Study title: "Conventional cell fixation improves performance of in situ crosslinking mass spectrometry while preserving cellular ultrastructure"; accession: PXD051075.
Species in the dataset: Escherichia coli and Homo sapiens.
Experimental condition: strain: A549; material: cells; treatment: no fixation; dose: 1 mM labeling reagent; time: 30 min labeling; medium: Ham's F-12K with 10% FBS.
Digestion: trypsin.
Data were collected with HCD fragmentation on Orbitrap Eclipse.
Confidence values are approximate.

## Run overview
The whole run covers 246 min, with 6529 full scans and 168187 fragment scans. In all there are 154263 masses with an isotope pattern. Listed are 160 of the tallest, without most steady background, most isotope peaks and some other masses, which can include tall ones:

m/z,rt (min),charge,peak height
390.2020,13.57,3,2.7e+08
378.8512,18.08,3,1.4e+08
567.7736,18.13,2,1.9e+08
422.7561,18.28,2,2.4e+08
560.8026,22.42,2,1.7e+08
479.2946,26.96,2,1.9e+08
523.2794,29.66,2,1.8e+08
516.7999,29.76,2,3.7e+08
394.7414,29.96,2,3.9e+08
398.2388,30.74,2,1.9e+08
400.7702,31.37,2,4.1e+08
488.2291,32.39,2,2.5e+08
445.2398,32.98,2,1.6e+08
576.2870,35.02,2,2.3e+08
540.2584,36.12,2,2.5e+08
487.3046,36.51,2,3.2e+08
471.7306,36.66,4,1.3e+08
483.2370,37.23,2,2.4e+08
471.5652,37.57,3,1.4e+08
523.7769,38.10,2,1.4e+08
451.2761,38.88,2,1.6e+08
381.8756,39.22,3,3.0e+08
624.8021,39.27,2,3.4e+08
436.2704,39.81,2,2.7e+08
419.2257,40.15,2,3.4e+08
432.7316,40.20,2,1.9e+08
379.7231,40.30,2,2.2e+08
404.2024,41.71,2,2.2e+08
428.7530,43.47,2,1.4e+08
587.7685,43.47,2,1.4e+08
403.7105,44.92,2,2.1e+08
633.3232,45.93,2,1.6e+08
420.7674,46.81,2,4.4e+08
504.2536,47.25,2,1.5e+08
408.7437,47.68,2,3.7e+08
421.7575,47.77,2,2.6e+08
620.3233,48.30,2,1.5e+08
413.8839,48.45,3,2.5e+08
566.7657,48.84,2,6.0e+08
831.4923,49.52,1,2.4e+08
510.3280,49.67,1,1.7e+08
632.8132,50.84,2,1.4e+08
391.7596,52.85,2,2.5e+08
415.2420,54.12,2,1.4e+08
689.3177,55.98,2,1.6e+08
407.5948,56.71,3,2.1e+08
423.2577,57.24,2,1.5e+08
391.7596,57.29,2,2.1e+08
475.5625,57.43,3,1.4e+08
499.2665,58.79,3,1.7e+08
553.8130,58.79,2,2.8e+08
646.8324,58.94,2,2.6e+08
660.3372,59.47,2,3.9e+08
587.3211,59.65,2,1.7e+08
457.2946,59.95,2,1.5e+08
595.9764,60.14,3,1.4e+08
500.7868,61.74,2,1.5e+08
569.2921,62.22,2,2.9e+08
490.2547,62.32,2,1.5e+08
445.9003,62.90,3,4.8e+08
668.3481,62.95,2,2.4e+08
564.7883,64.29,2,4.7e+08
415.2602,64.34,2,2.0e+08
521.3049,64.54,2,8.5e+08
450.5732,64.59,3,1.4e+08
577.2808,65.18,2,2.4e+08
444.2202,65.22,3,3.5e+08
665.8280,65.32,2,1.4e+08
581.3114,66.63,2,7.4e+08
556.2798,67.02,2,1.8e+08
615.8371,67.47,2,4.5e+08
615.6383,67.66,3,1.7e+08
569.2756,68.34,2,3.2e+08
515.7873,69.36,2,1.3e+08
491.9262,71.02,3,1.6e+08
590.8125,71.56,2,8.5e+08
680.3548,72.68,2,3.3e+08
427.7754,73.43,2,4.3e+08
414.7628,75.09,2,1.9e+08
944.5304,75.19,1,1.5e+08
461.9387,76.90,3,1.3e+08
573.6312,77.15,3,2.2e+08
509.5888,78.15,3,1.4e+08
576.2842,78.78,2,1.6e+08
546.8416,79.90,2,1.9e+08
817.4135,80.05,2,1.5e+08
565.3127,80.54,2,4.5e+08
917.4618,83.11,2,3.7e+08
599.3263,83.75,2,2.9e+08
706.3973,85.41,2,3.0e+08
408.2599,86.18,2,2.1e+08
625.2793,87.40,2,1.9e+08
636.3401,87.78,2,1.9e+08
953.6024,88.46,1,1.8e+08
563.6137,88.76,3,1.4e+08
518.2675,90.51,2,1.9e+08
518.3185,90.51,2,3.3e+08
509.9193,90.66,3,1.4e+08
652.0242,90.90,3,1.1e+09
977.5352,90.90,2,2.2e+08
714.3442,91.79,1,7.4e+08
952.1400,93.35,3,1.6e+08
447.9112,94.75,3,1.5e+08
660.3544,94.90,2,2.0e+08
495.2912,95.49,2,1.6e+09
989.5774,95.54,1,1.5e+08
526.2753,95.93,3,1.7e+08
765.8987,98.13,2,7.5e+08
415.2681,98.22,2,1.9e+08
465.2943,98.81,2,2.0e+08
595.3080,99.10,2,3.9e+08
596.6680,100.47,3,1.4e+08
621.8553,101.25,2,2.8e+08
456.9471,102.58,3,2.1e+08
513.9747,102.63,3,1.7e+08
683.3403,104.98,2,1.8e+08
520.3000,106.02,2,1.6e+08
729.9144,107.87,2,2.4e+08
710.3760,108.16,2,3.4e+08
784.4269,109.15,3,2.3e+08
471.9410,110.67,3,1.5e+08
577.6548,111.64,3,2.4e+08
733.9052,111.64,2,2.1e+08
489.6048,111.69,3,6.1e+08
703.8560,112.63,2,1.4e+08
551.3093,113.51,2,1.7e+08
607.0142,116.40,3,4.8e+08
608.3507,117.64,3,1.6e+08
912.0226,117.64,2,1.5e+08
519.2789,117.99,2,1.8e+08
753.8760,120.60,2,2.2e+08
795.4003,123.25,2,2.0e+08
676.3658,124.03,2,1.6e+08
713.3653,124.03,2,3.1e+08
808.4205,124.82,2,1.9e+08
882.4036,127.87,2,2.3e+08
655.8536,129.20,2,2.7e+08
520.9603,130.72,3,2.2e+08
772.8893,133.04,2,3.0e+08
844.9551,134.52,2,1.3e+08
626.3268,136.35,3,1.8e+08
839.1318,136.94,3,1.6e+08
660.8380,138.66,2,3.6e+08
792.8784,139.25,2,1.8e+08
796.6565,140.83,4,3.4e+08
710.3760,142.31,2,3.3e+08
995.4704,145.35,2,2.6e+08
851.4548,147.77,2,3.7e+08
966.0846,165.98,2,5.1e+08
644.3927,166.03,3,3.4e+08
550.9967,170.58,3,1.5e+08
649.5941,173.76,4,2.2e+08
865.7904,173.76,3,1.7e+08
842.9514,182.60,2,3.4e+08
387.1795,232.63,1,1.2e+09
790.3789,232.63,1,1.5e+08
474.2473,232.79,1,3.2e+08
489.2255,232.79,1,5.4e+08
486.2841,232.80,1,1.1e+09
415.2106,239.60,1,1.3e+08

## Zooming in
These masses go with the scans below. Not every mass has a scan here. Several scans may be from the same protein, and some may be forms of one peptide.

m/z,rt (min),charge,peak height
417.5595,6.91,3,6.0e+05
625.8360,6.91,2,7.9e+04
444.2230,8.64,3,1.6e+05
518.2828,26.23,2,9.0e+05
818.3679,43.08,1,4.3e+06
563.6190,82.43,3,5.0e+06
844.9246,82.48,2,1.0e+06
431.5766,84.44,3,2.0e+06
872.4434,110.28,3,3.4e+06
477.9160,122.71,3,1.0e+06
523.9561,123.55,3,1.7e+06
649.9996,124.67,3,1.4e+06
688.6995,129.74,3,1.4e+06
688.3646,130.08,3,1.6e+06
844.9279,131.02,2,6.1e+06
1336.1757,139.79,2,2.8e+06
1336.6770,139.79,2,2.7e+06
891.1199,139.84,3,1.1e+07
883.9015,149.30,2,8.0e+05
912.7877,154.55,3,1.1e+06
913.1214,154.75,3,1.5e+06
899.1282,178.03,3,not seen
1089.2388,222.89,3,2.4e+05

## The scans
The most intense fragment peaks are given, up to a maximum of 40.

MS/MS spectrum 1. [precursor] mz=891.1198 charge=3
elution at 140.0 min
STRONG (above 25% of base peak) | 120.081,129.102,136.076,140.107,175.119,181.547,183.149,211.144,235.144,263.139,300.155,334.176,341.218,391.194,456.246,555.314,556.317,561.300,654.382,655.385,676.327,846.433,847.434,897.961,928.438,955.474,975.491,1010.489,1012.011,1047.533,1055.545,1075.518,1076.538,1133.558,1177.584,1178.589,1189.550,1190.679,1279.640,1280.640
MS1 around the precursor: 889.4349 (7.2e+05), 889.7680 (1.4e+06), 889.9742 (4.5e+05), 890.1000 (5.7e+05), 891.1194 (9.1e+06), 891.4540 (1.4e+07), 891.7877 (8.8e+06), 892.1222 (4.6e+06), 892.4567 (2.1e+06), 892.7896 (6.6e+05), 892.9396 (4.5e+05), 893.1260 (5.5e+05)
Sequences that fit:
#1 VDK(prop)GVVPLAGTDGETTTQGLDGLSER (0.40)
Protein: Fructose-bisphosphate aldolase C (ALDOC, P09972), if the peptide is right
Peak identities: 175.119 = y1 | 341.218 = K(prop)GV internal | 391.194 = y3 | 456.246 = b4 | 555.314 = b5 | 561.300 = y5 | 654.382 = b6 | 676.327 = y6 | 846.433 = y8

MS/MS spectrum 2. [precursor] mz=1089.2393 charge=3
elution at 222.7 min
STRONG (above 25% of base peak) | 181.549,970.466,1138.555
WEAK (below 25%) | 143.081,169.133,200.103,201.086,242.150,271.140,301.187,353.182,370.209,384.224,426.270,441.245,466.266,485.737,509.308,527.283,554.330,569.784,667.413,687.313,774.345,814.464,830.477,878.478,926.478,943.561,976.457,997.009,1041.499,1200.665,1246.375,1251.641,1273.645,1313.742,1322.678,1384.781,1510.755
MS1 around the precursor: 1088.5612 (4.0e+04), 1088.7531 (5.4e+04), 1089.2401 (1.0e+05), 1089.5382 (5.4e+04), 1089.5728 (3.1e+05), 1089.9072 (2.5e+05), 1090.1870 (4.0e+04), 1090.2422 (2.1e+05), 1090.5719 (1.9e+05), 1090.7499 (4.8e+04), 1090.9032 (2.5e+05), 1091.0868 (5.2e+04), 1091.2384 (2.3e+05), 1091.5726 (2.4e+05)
Sequences that fit:
#1 AAQVALLYLQELAEELSTALPAPVSC(cam)PEGPK (0.99)
Protein: General transcription factor 3C polypeptide 2 (GTF3C2, Q8WUA4)
Peak identities: 143.081 = b2 | 200.103 = AQ internal | 201.086 = AE internal | 242.150 = LQ internal | 271.140 = b3 | 301.187 = y3 | 353.182 = b4-NH3 | 370.209 = b4 | 441.245 = b5 | 485.737 = y9²⁺ | 527.283 = y5 | 554.330 = b6 | 569.784 = y11²⁺ | 667.413 = b7 | 687.313 = y6 | 774.345 = y7 | 830.477 = b8 | 943.561 = b9 | 970.466 = y9 | 1041.499 = y10 | 1138.555 = y11 | 1200.665 = b11 | 1251.641 = y12 | 1313.742 = b12 | 1322.678 = y13 | 1384.781 = b13 | 1510.755 = y15

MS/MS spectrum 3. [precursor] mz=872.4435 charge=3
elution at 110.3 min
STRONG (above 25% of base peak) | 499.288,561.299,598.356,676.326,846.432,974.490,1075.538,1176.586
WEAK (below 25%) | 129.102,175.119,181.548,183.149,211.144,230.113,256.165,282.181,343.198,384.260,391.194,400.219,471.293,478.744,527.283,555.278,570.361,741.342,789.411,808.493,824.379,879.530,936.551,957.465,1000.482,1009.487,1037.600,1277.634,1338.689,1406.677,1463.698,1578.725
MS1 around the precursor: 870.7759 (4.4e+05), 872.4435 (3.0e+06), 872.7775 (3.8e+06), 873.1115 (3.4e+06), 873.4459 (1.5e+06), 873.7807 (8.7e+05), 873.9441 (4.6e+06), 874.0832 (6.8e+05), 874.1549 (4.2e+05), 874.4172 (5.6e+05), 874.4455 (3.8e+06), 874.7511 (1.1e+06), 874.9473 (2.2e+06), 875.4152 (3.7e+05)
Sequences that fit:
#1 VDKGVVPLAGTDGETTTQGLDGLSER (0.99)
Protein: Fructose-bisphosphate aldolase C (ALDOC, P09972)
Peak identities: 175.119 = y1 | 183.149 = PL-CO internal | 211.144 = PL internal | 230.113 = TQ internal | 256.165 = GVV internal | 282.181 = PLA internal | 343.198 = b3 | 384.260 = KGVV internal | 391.194 = y3 | 400.219 = b4 | 471.293 = a5 | 478.744 = y9-H2O²⁺ | 499.288 = b5 | 555.278 = PLAGTD internal | 561.299 = y5 | 570.361 = a6 | 598.356 = b6 | 676.326 = y6 | 789.411 = y7 | 808.493 = b8 | 846.432 = y8 | 879.530 = b9 | 936.551 = b10 | 957.465 = y9-NH3 | 974.490 = y9 | 1000.482 = y20-H2O²⁺ | 1009.487 = y20²⁺ | 1037.600 = b11 | 1075.538 = y10 | 1176.586 = y11 | 1277.634 = y12 | 1338.689 = b14 | 1406.677 = y13 | 1463.698 = y14 | 1578.725 = y15

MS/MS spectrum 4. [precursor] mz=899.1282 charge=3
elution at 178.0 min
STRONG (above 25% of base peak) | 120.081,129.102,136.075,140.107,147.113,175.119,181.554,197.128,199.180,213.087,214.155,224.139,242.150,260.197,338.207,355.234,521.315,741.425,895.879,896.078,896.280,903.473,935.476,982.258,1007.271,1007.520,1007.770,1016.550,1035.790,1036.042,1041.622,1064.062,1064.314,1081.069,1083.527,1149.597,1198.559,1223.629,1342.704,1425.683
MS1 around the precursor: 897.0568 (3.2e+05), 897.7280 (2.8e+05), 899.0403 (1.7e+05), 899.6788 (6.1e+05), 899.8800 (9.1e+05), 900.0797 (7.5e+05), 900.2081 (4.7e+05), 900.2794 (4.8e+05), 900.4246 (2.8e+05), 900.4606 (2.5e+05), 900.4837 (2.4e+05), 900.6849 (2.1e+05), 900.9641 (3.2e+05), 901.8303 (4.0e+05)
Sequences that fit:
#1 KNGNHVANSPVSIM(ox)VVQSEIGDARR as its M+1 isotope (0.20)
#2 MALSGQQQGPPVAEMMLALGPK(prop)EVR as its M+1 isotope (0.20)
The fragments do not clearly separate these candidates.
Peak identities under the best match: 175.119 = y1 | 903.473 = y8 | 1064.062 = y20-NH3²⁺

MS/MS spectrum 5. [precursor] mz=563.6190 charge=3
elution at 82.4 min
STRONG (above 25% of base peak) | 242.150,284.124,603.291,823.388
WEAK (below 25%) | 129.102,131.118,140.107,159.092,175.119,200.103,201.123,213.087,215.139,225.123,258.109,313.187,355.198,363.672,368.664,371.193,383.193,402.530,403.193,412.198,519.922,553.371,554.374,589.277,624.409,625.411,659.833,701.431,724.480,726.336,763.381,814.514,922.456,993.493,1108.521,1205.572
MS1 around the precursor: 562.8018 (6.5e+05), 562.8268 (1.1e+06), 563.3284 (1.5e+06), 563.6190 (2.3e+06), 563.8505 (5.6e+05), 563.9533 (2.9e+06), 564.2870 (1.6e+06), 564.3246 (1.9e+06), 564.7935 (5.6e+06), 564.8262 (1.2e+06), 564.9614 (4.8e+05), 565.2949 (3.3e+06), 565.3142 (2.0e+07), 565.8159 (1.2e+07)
Sequences that fit:
#1 LQELPDAVPHGEMPR (0.99)
Protein: DNA replication licensing factor MCM5 (MCM5, P33992)
Peak identities: 175.119 = y1 | 213.087 = PD internal | 225.123 = b2-NH3 | 242.150 = b2 | 258.109 = QE internal | 284.124 = PDA internal | 363.672 = y6²⁺ | 371.193 = b3 | 383.193 = PDAV internal | 403.193 = y7-H2O²⁺ | 412.198 = y7²⁺ | 589.277 = y5 | 603.291 = y11²⁺ | 659.833 = y12²⁺ | 726.336 = y6 | 823.388 = y7 | 922.456 = y8 | 993.493 = y9 | 1108.521 = y10 | 1205.572 = y11

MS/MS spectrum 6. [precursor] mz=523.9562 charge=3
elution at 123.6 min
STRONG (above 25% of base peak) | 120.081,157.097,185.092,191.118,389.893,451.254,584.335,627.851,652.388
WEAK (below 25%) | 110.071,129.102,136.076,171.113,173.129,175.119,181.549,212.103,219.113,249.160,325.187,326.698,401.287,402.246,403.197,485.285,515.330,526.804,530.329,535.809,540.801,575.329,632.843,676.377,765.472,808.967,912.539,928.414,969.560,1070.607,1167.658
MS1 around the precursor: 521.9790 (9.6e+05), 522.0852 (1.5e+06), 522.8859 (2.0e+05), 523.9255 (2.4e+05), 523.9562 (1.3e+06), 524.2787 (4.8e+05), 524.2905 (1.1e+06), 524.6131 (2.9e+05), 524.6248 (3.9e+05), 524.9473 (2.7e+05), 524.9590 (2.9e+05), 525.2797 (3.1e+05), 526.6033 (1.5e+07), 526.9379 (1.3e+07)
Sequences that fit:
#1 FAPSPTGFLHLGGLR (0.99)
Protein: Nondiscriminating glutamyl-tRNA synthetase EARS2, mitochondrial (EARS2, Q5JPH6)
Peak identities: 110.071 = imm(H) | 120.081 = imm(F) | 157.097 = PS-CO internal | 171.113 = LG internal | 175.119 = y1 | 185.092 = PS internal | 191.118 = a2 | 219.113 = b2 | 326.698 = y6²⁺ | 402.246 = y4 | 403.197 = b4 | 451.254 = y13³⁺ | 485.285 = y9²⁺ | 515.330 = y5 | 526.804 = y10-H2O²⁺ | 535.809 = y10²⁺ | 575.329 = y11-H2O²⁺ | 584.335 = y11²⁺ | 627.851 = y12²⁺ | 652.388 = y6 | 676.377 = y13²⁺ | 765.472 = y7 | 912.539 = y8 | 969.560 = y9 | 1070.607 = y10 | 1167.658 = y11

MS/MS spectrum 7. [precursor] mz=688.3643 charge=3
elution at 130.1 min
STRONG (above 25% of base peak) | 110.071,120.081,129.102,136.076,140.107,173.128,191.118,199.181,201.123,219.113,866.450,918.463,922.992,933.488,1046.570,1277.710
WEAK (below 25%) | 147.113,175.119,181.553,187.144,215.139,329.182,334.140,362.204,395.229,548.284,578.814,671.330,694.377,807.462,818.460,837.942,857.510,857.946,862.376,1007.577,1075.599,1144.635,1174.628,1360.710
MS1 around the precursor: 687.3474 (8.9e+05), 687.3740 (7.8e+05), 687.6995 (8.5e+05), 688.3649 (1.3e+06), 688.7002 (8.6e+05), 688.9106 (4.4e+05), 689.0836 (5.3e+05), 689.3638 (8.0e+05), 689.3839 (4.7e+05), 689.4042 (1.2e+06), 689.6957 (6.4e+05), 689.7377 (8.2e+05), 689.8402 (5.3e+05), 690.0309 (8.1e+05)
Sequences that fit:
#1 FAIGSQVSEHSIIK(prop)DFTK (0.85)
Protein: DNA replication licensing factor MCM5 (MCM5, P33992)
Peak identities: 110.071 = imm(H) | 120.081 = imm(F) | 129.102 = y1-H2O | 147.113 = y1 | 173.128 = SI-CO internal | 191.118 = a2 | 201.123 = SI internal | 219.113 = b2 | 329.182 = AIGS internal | 395.229 = y3 | 694.377 = y5 | 807.462 = y6 | 837.942 = y14²⁺ | 866.450 = y15²⁺ | 922.992 = y16²⁺ | 1007.577 = y8 | 1144.635 = y9 | 1360.710 = y11

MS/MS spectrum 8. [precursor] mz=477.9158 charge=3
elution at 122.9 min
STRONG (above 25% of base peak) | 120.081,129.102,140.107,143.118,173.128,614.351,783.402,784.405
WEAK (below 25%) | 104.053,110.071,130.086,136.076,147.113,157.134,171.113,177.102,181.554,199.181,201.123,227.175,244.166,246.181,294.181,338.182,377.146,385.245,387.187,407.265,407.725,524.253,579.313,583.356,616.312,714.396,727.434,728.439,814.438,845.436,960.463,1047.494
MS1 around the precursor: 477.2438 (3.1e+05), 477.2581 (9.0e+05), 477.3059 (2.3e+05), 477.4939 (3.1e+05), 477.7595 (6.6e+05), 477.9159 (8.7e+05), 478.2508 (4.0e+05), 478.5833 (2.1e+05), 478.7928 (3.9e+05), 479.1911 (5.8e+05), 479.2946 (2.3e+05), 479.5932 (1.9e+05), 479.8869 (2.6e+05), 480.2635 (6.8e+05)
Sequences that fit:
#1 SLK(prop)SDMMSHLVK (0.90)
Protein: DNA replication licensing factor MCM5 (MCM5, P33992)
Peak identities: 104.053 = imm(M) | 110.071 = imm(H) | 129.102 = y1-H2O | 130.086 = y1-NH3 | 147.113 = y1 | 173.128 = a2 | 201.123 = b2 | 246.181 = y2 | 338.182 = SHL internal | 385.245 = b3 | 387.187 = K(prop)SD internal | 524.253 = y9²⁺ | 583.356 = y5 | 616.312 = y10²⁺ | 714.396 = y6 | 845.436 = y7 | 960.463 = y8 | 1047.494 = y9

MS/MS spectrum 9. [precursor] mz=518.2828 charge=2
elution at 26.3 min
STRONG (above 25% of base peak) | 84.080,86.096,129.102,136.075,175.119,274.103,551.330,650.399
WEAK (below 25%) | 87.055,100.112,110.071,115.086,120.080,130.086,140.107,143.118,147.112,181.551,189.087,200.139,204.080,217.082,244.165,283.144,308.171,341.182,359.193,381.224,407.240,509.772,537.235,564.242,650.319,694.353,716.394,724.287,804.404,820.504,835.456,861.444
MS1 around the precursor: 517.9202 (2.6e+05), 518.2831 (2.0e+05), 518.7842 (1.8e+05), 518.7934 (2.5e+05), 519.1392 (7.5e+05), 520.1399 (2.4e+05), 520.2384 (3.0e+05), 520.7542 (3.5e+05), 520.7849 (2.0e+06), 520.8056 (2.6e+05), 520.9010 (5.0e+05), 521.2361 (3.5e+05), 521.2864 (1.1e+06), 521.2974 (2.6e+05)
Sequences that fit:
#1 YRDELK(prop)R (0.45)
Protein: DNA replication licensing factor MCM5 (MCM5, P33992), if the peptide is right
Peak identities: 86.096 = imm(L/I) | 136.075 = imm(Y) | 175.119 = y1 | 509.772 = precursor-NH3²⁺ | 564.242 = b4 | 716.394 = y5 | 861.444 = b6

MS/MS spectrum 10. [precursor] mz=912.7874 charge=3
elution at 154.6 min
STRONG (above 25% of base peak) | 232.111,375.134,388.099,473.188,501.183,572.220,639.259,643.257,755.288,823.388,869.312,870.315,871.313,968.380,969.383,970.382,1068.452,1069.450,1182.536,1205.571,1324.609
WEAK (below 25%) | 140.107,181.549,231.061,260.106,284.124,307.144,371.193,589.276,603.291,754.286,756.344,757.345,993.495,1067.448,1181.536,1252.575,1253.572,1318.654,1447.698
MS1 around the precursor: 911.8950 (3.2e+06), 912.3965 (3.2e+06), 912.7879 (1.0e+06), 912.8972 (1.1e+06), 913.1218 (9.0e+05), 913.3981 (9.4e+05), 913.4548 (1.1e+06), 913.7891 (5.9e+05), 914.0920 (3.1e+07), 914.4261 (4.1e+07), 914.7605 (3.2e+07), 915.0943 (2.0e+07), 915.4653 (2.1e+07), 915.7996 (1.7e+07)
Sequences that fit:
#1 C(cam)VDFQTLK(prop)LQELPDAVPHGEMPR (0.35)
Protein: DNA replication licensing factor MCM5 (MCM5, P33992), if the peptide is right
Peak identities: 232.111 = a2 | 260.106 = b2 | 284.124 = PDA internal | 371.193 = LQE internal | 375.134 = b3 | 589.276 = y5 | 603.291 = y11²⁺ | 823.388 = y7 | 993.495 = y9 | 1205.571 = y11 | 1318.654 = y12 | 1447.698 = y13

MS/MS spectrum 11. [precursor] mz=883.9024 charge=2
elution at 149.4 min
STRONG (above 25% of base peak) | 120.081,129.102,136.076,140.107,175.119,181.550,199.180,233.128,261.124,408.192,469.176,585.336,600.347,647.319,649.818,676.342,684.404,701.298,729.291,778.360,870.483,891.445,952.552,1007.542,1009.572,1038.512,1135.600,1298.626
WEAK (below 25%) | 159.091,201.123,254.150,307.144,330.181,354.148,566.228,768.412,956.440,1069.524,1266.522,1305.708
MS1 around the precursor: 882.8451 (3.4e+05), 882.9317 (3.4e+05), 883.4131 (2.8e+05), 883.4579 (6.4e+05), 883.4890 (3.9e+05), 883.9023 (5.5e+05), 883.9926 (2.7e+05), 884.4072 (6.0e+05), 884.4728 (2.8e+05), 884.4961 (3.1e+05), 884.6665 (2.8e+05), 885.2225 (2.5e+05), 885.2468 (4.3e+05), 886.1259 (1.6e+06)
Sequences that fit:
#1 C(pyrocam)PLDPYFIMPDKC(cam)K (0.70)
Protein: DNA replication licensing factor MCM5 (MCM5, P33992), if the peptide is right
Peak identities: 120.081 = imm(F) | 129.102 = y1-H2O | 136.076 = imm(Y) | 307.144 = y2 | 354.148 = b3 | 408.192 = PYF internal | 469.176 = b4 | 566.228 = b5 | 647.319 = y5 | 649.818 = y10²⁺ | 701.298 = a6 | 729.291 = b6 | 778.360 = y6 | 891.445 = y7 | 1038.512 = y8 | 1298.626 = y10

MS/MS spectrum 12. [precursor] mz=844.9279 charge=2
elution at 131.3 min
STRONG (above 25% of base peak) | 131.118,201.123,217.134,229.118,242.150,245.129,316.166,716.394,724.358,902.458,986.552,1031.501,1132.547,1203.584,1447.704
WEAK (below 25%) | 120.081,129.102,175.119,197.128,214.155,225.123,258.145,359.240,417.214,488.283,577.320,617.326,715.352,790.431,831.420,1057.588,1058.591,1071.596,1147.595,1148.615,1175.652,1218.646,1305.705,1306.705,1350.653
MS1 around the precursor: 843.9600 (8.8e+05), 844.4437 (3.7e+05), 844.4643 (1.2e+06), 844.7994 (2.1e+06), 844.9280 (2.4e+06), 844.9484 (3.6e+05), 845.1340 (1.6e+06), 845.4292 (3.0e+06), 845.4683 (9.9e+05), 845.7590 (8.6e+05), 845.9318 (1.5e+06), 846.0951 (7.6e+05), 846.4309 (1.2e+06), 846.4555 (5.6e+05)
Sequences that fit:
#1 LQPFATEADVEEALR (0.99)
Protein: DNA replication licensing factor MCM5 (MCM5, P33992)
Peak identities: 120.081 = imm(F) | 175.119 = y1 | 214.155 = a2 | 217.134 = PF-CO internal | 225.123 = b2-NH3 | 242.150 = b2 | 245.129 = PF internal | 316.166 = PFA internal | 359.240 = y3 | 417.214 = PFAT internal | 488.283 = y4 | 617.326 = y5 | 715.352 = y13-H2O²⁺ | 716.394 = y6 | 724.358 = y13²⁺ | 831.420 = y7 | 902.458 = y8 | 1031.501 = y9 | 1132.547 = y10 | 1203.584 = y11 | 1350.653 = y12 | 1447.704 = y13
Probable second peptide in the scan: VETGVLKPGM(ox)VVTFAPVNVTTEVK (3+), giving 229.118 = b2 | 577.320 = y5 | 790.431 = y7 | 986.552 = y9 | 1057.588 = y10 | 1305.705 = y12

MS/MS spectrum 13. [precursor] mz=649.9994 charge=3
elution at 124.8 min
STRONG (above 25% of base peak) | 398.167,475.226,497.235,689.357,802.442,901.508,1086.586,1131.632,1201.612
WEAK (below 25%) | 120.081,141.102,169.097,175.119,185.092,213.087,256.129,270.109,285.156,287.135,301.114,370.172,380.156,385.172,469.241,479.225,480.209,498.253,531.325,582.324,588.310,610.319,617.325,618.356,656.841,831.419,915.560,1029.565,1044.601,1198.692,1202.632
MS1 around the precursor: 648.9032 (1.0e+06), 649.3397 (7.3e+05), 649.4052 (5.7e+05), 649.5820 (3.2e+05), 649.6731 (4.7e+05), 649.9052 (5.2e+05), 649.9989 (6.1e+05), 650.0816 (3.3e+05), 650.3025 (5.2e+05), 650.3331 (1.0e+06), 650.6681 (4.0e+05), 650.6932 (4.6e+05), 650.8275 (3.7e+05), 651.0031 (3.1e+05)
Relative to scan 12, the neutral mass is about 259.14 Da heavier. The peaks in common include that scan's y1, y5 and y7.
Sequences that fit:
#1 MKLQPFATEADVEEALR (0.60)
Protein: DNA replication licensing factor MCM5 (MCM5, P33992), if the peptide is right
Peak identities: 120.081 = imm(F) | 175.119 = y1 | 617.325 = y5 | 831.419 = y7

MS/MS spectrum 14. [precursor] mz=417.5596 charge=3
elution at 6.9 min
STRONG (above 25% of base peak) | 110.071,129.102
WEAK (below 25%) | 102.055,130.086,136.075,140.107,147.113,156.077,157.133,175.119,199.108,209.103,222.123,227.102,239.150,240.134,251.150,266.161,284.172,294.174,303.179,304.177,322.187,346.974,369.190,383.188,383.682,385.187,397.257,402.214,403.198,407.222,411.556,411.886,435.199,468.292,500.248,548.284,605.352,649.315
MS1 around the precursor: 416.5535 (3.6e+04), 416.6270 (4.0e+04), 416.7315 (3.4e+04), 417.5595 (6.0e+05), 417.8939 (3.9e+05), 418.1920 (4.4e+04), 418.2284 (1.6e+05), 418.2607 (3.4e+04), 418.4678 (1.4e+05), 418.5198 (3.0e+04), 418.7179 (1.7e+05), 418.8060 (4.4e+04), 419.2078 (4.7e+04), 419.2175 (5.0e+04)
Sequences that fit:
#1 QKYPEHAIHK (0.99)
Protein: DNA replication licensing factor MCM5 (MCM5, P33992)
Peak identities: 102.055 = imm(E) | 110.071 = imm(H) | 129.102 = y1-H2O | 130.086 = y1-NH3 | 136.075 = imm(Y) | 147.113 = y1 | 199.108 = PE-CO internal | 209.103 = HA internal | 227.102 = PE internal | 239.150 = b2-H2O | 240.134 = b2-NH3 | 251.150 = IH internal | 266.161 = y2-H2O | 284.172 = y2 | 303.179 = y5²⁺ | 322.187 = HAI internal | 383.188 = b6-H2O²⁺ | 383.682 = b6-NH3²⁺ | 397.257 = y3 | 402.214 = b3-H2O | 403.198 = b3-NH3 | 407.222 = y7-H2O²⁺ | 411.556 = precursor-H2O³⁺ | 411.886 = precursor-NH3³⁺ | 435.199 = PEHA internal | 468.292 = y4 | 500.248 = b4-NH3 | 548.284 = PEHAI internal | 605.352 = y5

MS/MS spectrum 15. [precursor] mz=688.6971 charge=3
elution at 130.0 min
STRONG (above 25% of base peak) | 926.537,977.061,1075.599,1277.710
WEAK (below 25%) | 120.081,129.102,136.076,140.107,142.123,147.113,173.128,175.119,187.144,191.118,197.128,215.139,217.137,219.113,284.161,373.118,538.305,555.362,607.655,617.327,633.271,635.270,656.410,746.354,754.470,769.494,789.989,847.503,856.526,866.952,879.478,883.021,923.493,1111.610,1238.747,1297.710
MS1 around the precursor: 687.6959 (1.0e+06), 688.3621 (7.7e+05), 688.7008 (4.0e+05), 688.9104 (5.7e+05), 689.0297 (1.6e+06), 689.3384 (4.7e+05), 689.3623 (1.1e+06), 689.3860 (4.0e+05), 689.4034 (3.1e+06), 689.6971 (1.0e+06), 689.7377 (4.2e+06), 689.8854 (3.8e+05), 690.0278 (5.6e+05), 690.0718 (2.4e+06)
Sequences that fit:
#1 FAIGSQVSEHSIIK(cam)DFTK (0.25)
#2 FAIGSQVSEH(cam)SIIKDFTK (0.05)
The fragments leave the site open.
Protein: DNA replication licensing factor MCM5 (MCM5, P33992), if the peptide is right
Peak identities under the best match: 120.081 = imm(F) | 129.102 = y1-H2O | 147.113 = y1 | 191.118 = a2 | 219.113 = b2 | 866.952 = y15²⁺ | 923.493 = y16²⁺

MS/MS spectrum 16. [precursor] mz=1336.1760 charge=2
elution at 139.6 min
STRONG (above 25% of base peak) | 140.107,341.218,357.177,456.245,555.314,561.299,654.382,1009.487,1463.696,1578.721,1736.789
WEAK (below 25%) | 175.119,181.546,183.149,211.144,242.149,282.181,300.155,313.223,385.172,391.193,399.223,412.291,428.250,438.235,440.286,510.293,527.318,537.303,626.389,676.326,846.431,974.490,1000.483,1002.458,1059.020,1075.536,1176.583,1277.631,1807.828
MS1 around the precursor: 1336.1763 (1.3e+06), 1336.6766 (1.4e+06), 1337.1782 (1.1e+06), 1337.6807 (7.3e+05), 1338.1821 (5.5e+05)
Relative to scan 3, this peptide measures about 56.03 Da heavier. The peaks in common include scan 3's y8, y9, y10, y11, y12, y14, y15 and y20²⁺. Shifted by that mass: scan 3's b3 to 399.223, b4 to 456.245, b5 to 555.314, b6 to 654.382.
Sequences that fit:
#1 VDK(prop)GVVPLAGTDGETTTQGLDGLSER (0.90)
Protein: Fructose-bisphosphate aldolase C (ALDOC, P09972)
Peak identities: 175.119 = y1 | 183.149 = PL-CO internal | 211.144 = PL internal | 242.149 = K(prop)G internal | 282.181 = PLA internal | 300.155 = DK(prop) internal | 341.218 = K(prop)GV internal | 357.177 = DK(prop)G internal | 391.193 = y3 | 399.223 = b3 | 428.250 = a4 | 438.235 = b4-H2O | 440.286 = K(prop)GVV internal | 456.245 = b4 | 527.318 = a5 | 537.303 = b5-H2O | 555.314 = b5 | 561.299 = y5 | 626.389 = a6 | 654.382 = b6 | 676.326 = y6 | 846.431 = y8 | 974.490 = y9 | 1000.483 = y20-H2O²⁺ | 1009.487 = y20²⁺ | 1059.020 = y21²⁺ | 1075.536 = y10 | 1176.583 = y11 | 1277.631 = y12 | 1463.696 = y14 | 1578.721 = y15 | 1736.789 = y17 | 1807.828 = y18

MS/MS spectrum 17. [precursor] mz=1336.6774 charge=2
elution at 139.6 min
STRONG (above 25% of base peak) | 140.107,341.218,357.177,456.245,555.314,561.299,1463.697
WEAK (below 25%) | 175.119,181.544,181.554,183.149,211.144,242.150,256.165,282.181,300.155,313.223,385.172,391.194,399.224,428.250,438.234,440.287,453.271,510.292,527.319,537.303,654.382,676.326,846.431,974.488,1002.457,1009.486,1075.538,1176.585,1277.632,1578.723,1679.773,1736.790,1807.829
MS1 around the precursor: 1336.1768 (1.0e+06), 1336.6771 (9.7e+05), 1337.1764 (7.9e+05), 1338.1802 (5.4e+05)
Sequences that fit:
#1 VDK(prop)GVVPLAGTDGETTTQGLDGLSER as its M+1 isotope (0.90)
Protein: Fructose-bisphosphate aldolase C (ALDOC, P09972)
Peak identities: 175.119 = y1 | 183.149 = PL-CO internal | 211.144 = PL internal | 242.150 = K(prop)G internal | 256.165 = GVV internal | 282.181 = PLA internal | 300.155 = DK(prop) internal | 341.218 = K(prop)GV internal | 357.177 = DK(prop)G internal | 391.194 = y3 | 399.224 = b3 | 428.250 = a4 | 438.234 = b4-H2O | 440.287 = K(prop)GVV internal | 456.245 = b4 | 527.319 = a5 | 537.303 = b5-H2O | 555.314 = b5 | 561.299 = y5 | 654.382 = b6 | 676.326 = y6 | 846.431 = y8 | 974.488 = y9 | 1009.486 = y20²⁺ | 1075.538 = y10 | 1176.585 = y11 | 1277.632 = y12 | 1463.697 = y14 | 1578.723 = y15 | 1679.773 = y16 | 1736.790 = y17 | 1807.829 = y18

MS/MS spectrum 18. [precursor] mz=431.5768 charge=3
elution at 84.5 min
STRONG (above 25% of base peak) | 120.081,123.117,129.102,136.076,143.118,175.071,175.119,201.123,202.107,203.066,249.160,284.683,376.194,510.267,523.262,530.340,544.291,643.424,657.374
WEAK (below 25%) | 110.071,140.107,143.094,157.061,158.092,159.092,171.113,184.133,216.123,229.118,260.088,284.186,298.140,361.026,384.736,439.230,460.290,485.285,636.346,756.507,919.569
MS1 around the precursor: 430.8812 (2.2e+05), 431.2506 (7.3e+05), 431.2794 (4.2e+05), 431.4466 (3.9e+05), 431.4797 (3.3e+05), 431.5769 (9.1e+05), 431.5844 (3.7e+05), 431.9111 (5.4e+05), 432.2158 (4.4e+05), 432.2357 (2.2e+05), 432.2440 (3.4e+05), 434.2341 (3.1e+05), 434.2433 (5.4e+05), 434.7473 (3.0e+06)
Sequences that fit:
#1 KAIAC(cam)LLFGGSR (0.90)
Protein: DNA replication licensing factor MCM5 (MCM5, P33992)
Peak identities: 120.081 = imm(F) | 158.092 = y1-NH3 | 175.119 = y1 | 376.194 = y4 | 523.262 = y5 | 544.291 = b5 | 636.346 = y6 | 657.374 = b6

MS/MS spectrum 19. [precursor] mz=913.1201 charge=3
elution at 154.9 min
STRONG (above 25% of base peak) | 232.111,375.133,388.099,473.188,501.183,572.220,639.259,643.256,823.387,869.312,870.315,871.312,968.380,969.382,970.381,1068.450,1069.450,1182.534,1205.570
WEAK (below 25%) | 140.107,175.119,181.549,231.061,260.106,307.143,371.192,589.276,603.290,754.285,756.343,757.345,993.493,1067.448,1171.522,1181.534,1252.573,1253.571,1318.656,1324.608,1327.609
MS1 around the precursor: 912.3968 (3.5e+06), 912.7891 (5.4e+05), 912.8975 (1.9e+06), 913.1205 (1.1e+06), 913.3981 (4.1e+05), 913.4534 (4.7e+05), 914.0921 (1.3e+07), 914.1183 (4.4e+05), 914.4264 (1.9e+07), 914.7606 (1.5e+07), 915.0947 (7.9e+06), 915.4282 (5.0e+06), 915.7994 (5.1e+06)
Sequences that fit:
#1 C(cam)VDFQTLK(cam)LQELPDAVPHGEMPR (0.30)
Protein: DNA replication licensing factor MCM5 (MCM5, P33992), if the peptide is right
Peak identities: 175.119 = y1 | 232.111 = a2 | 260.106 = b2 | 371.192 = LQE internal | 375.133 = b3 | 589.276 = y5 | 603.290 = y11²⁺ | 823.387 = y7 | 993.493 = y9 | 1205.570 = y11 | 1318.656 = y12

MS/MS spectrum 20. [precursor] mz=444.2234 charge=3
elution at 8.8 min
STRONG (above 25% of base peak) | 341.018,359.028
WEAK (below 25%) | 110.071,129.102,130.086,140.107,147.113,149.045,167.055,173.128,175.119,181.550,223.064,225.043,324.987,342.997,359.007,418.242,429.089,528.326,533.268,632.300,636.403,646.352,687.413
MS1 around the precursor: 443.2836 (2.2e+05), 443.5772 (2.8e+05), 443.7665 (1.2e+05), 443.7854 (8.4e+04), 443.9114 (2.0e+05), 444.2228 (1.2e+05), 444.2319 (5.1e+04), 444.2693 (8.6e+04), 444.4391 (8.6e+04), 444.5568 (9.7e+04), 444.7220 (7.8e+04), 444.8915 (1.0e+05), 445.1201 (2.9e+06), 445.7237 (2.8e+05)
Sequences that fit:
#1 K(prop)C(cam)NTDQAGRPK (0.40)
Protein: DNA replication licensing factor MCM5 (MCM5, P33992), if the peptide is right
Peak identities: 129.102 = y1-H2O | 130.086 = y1-NH3 | 147.113 = y1 | 528.326 = y5

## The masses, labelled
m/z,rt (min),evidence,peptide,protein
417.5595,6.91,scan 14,QKYPEHAIHK,MCM5
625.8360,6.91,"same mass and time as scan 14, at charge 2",QKYPEHAIHK,MCM5
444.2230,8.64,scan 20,K(prop)C(cam)NTDQAGRPK (only a guess),"MCM5, if the peptide is right"
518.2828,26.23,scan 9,YRDELK(prop)R (only a guess),"MCM5, if the peptide is right"
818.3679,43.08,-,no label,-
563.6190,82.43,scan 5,LQELPDAVPHGEMPR,MCM5
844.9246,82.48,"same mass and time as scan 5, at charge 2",LQELPDAVPHGEMPR,MCM5
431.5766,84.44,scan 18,KAIAC(cam)LLFGGSR,MCM5
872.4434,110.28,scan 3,VDKGVVPLAGTDGETTTQGLDGLSER,ALDOC
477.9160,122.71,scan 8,SLK(prop)SDMMSHLVK,MCM5
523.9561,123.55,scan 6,FAPSPTGFLHLGGLR,EARS2
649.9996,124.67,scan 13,MKLQPFATEADVEEALR (uncertain),"MCM5, if the peptide is right"
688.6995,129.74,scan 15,FAIGSQVSEHSIIK(cam)DFTK (only a guess),"MCM5, if the peptide is right"
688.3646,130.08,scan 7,FAIGSQVSEHSIIK(prop)DFTK,MCM5
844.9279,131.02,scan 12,LQPFATEADVEEALR,MCM5
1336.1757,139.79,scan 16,VDK(prop)GVVPLAGTDGETTTQGLDGLSER,ALDOC
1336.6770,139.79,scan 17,VDK(prop)GVVPLAGTDGETTTQGLDGLSER as its M+1 isotope,ALDOC
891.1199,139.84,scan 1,VDK(prop)GVVPLAGTDGETTTQGLDGLSER (only a guess),"ALDOC, if the peptide is right"
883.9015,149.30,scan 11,C(pyrocam)PLDPYFIMPDKC(cam)K (uncertain),"MCM5, if the peptide is right"
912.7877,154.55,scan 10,C(cam)VDFQTLK(prop)LQELPDAVPHGEMPR (only a guess),"MCM5, if the peptide is right"
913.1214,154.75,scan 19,C(cam)VDFQTLK(cam)LQELPDAVPHGEMPR (only a guess),"MCM5, if the peptide is right"
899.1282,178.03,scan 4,KNGNHVANSPVSIM(ox)VVQSEIGDARR as its M+1 isotope (only a guess),-
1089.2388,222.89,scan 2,AAQVALLYLQELAEELSTALPAPVSC(cam)PEGPK,GTF3C2

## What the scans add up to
- Scans 5, 7, 8, 12, 14 and 18: 6 peptides of DNA replication licensing factor MCM5 (MCM5, P33992). These scans cover residues 139-150, 229-243, 351-362, 628-642 and 683-710 of its 734 residues. Scans 9, 10, 11, 13, 15, 19 and 20 may belong here too.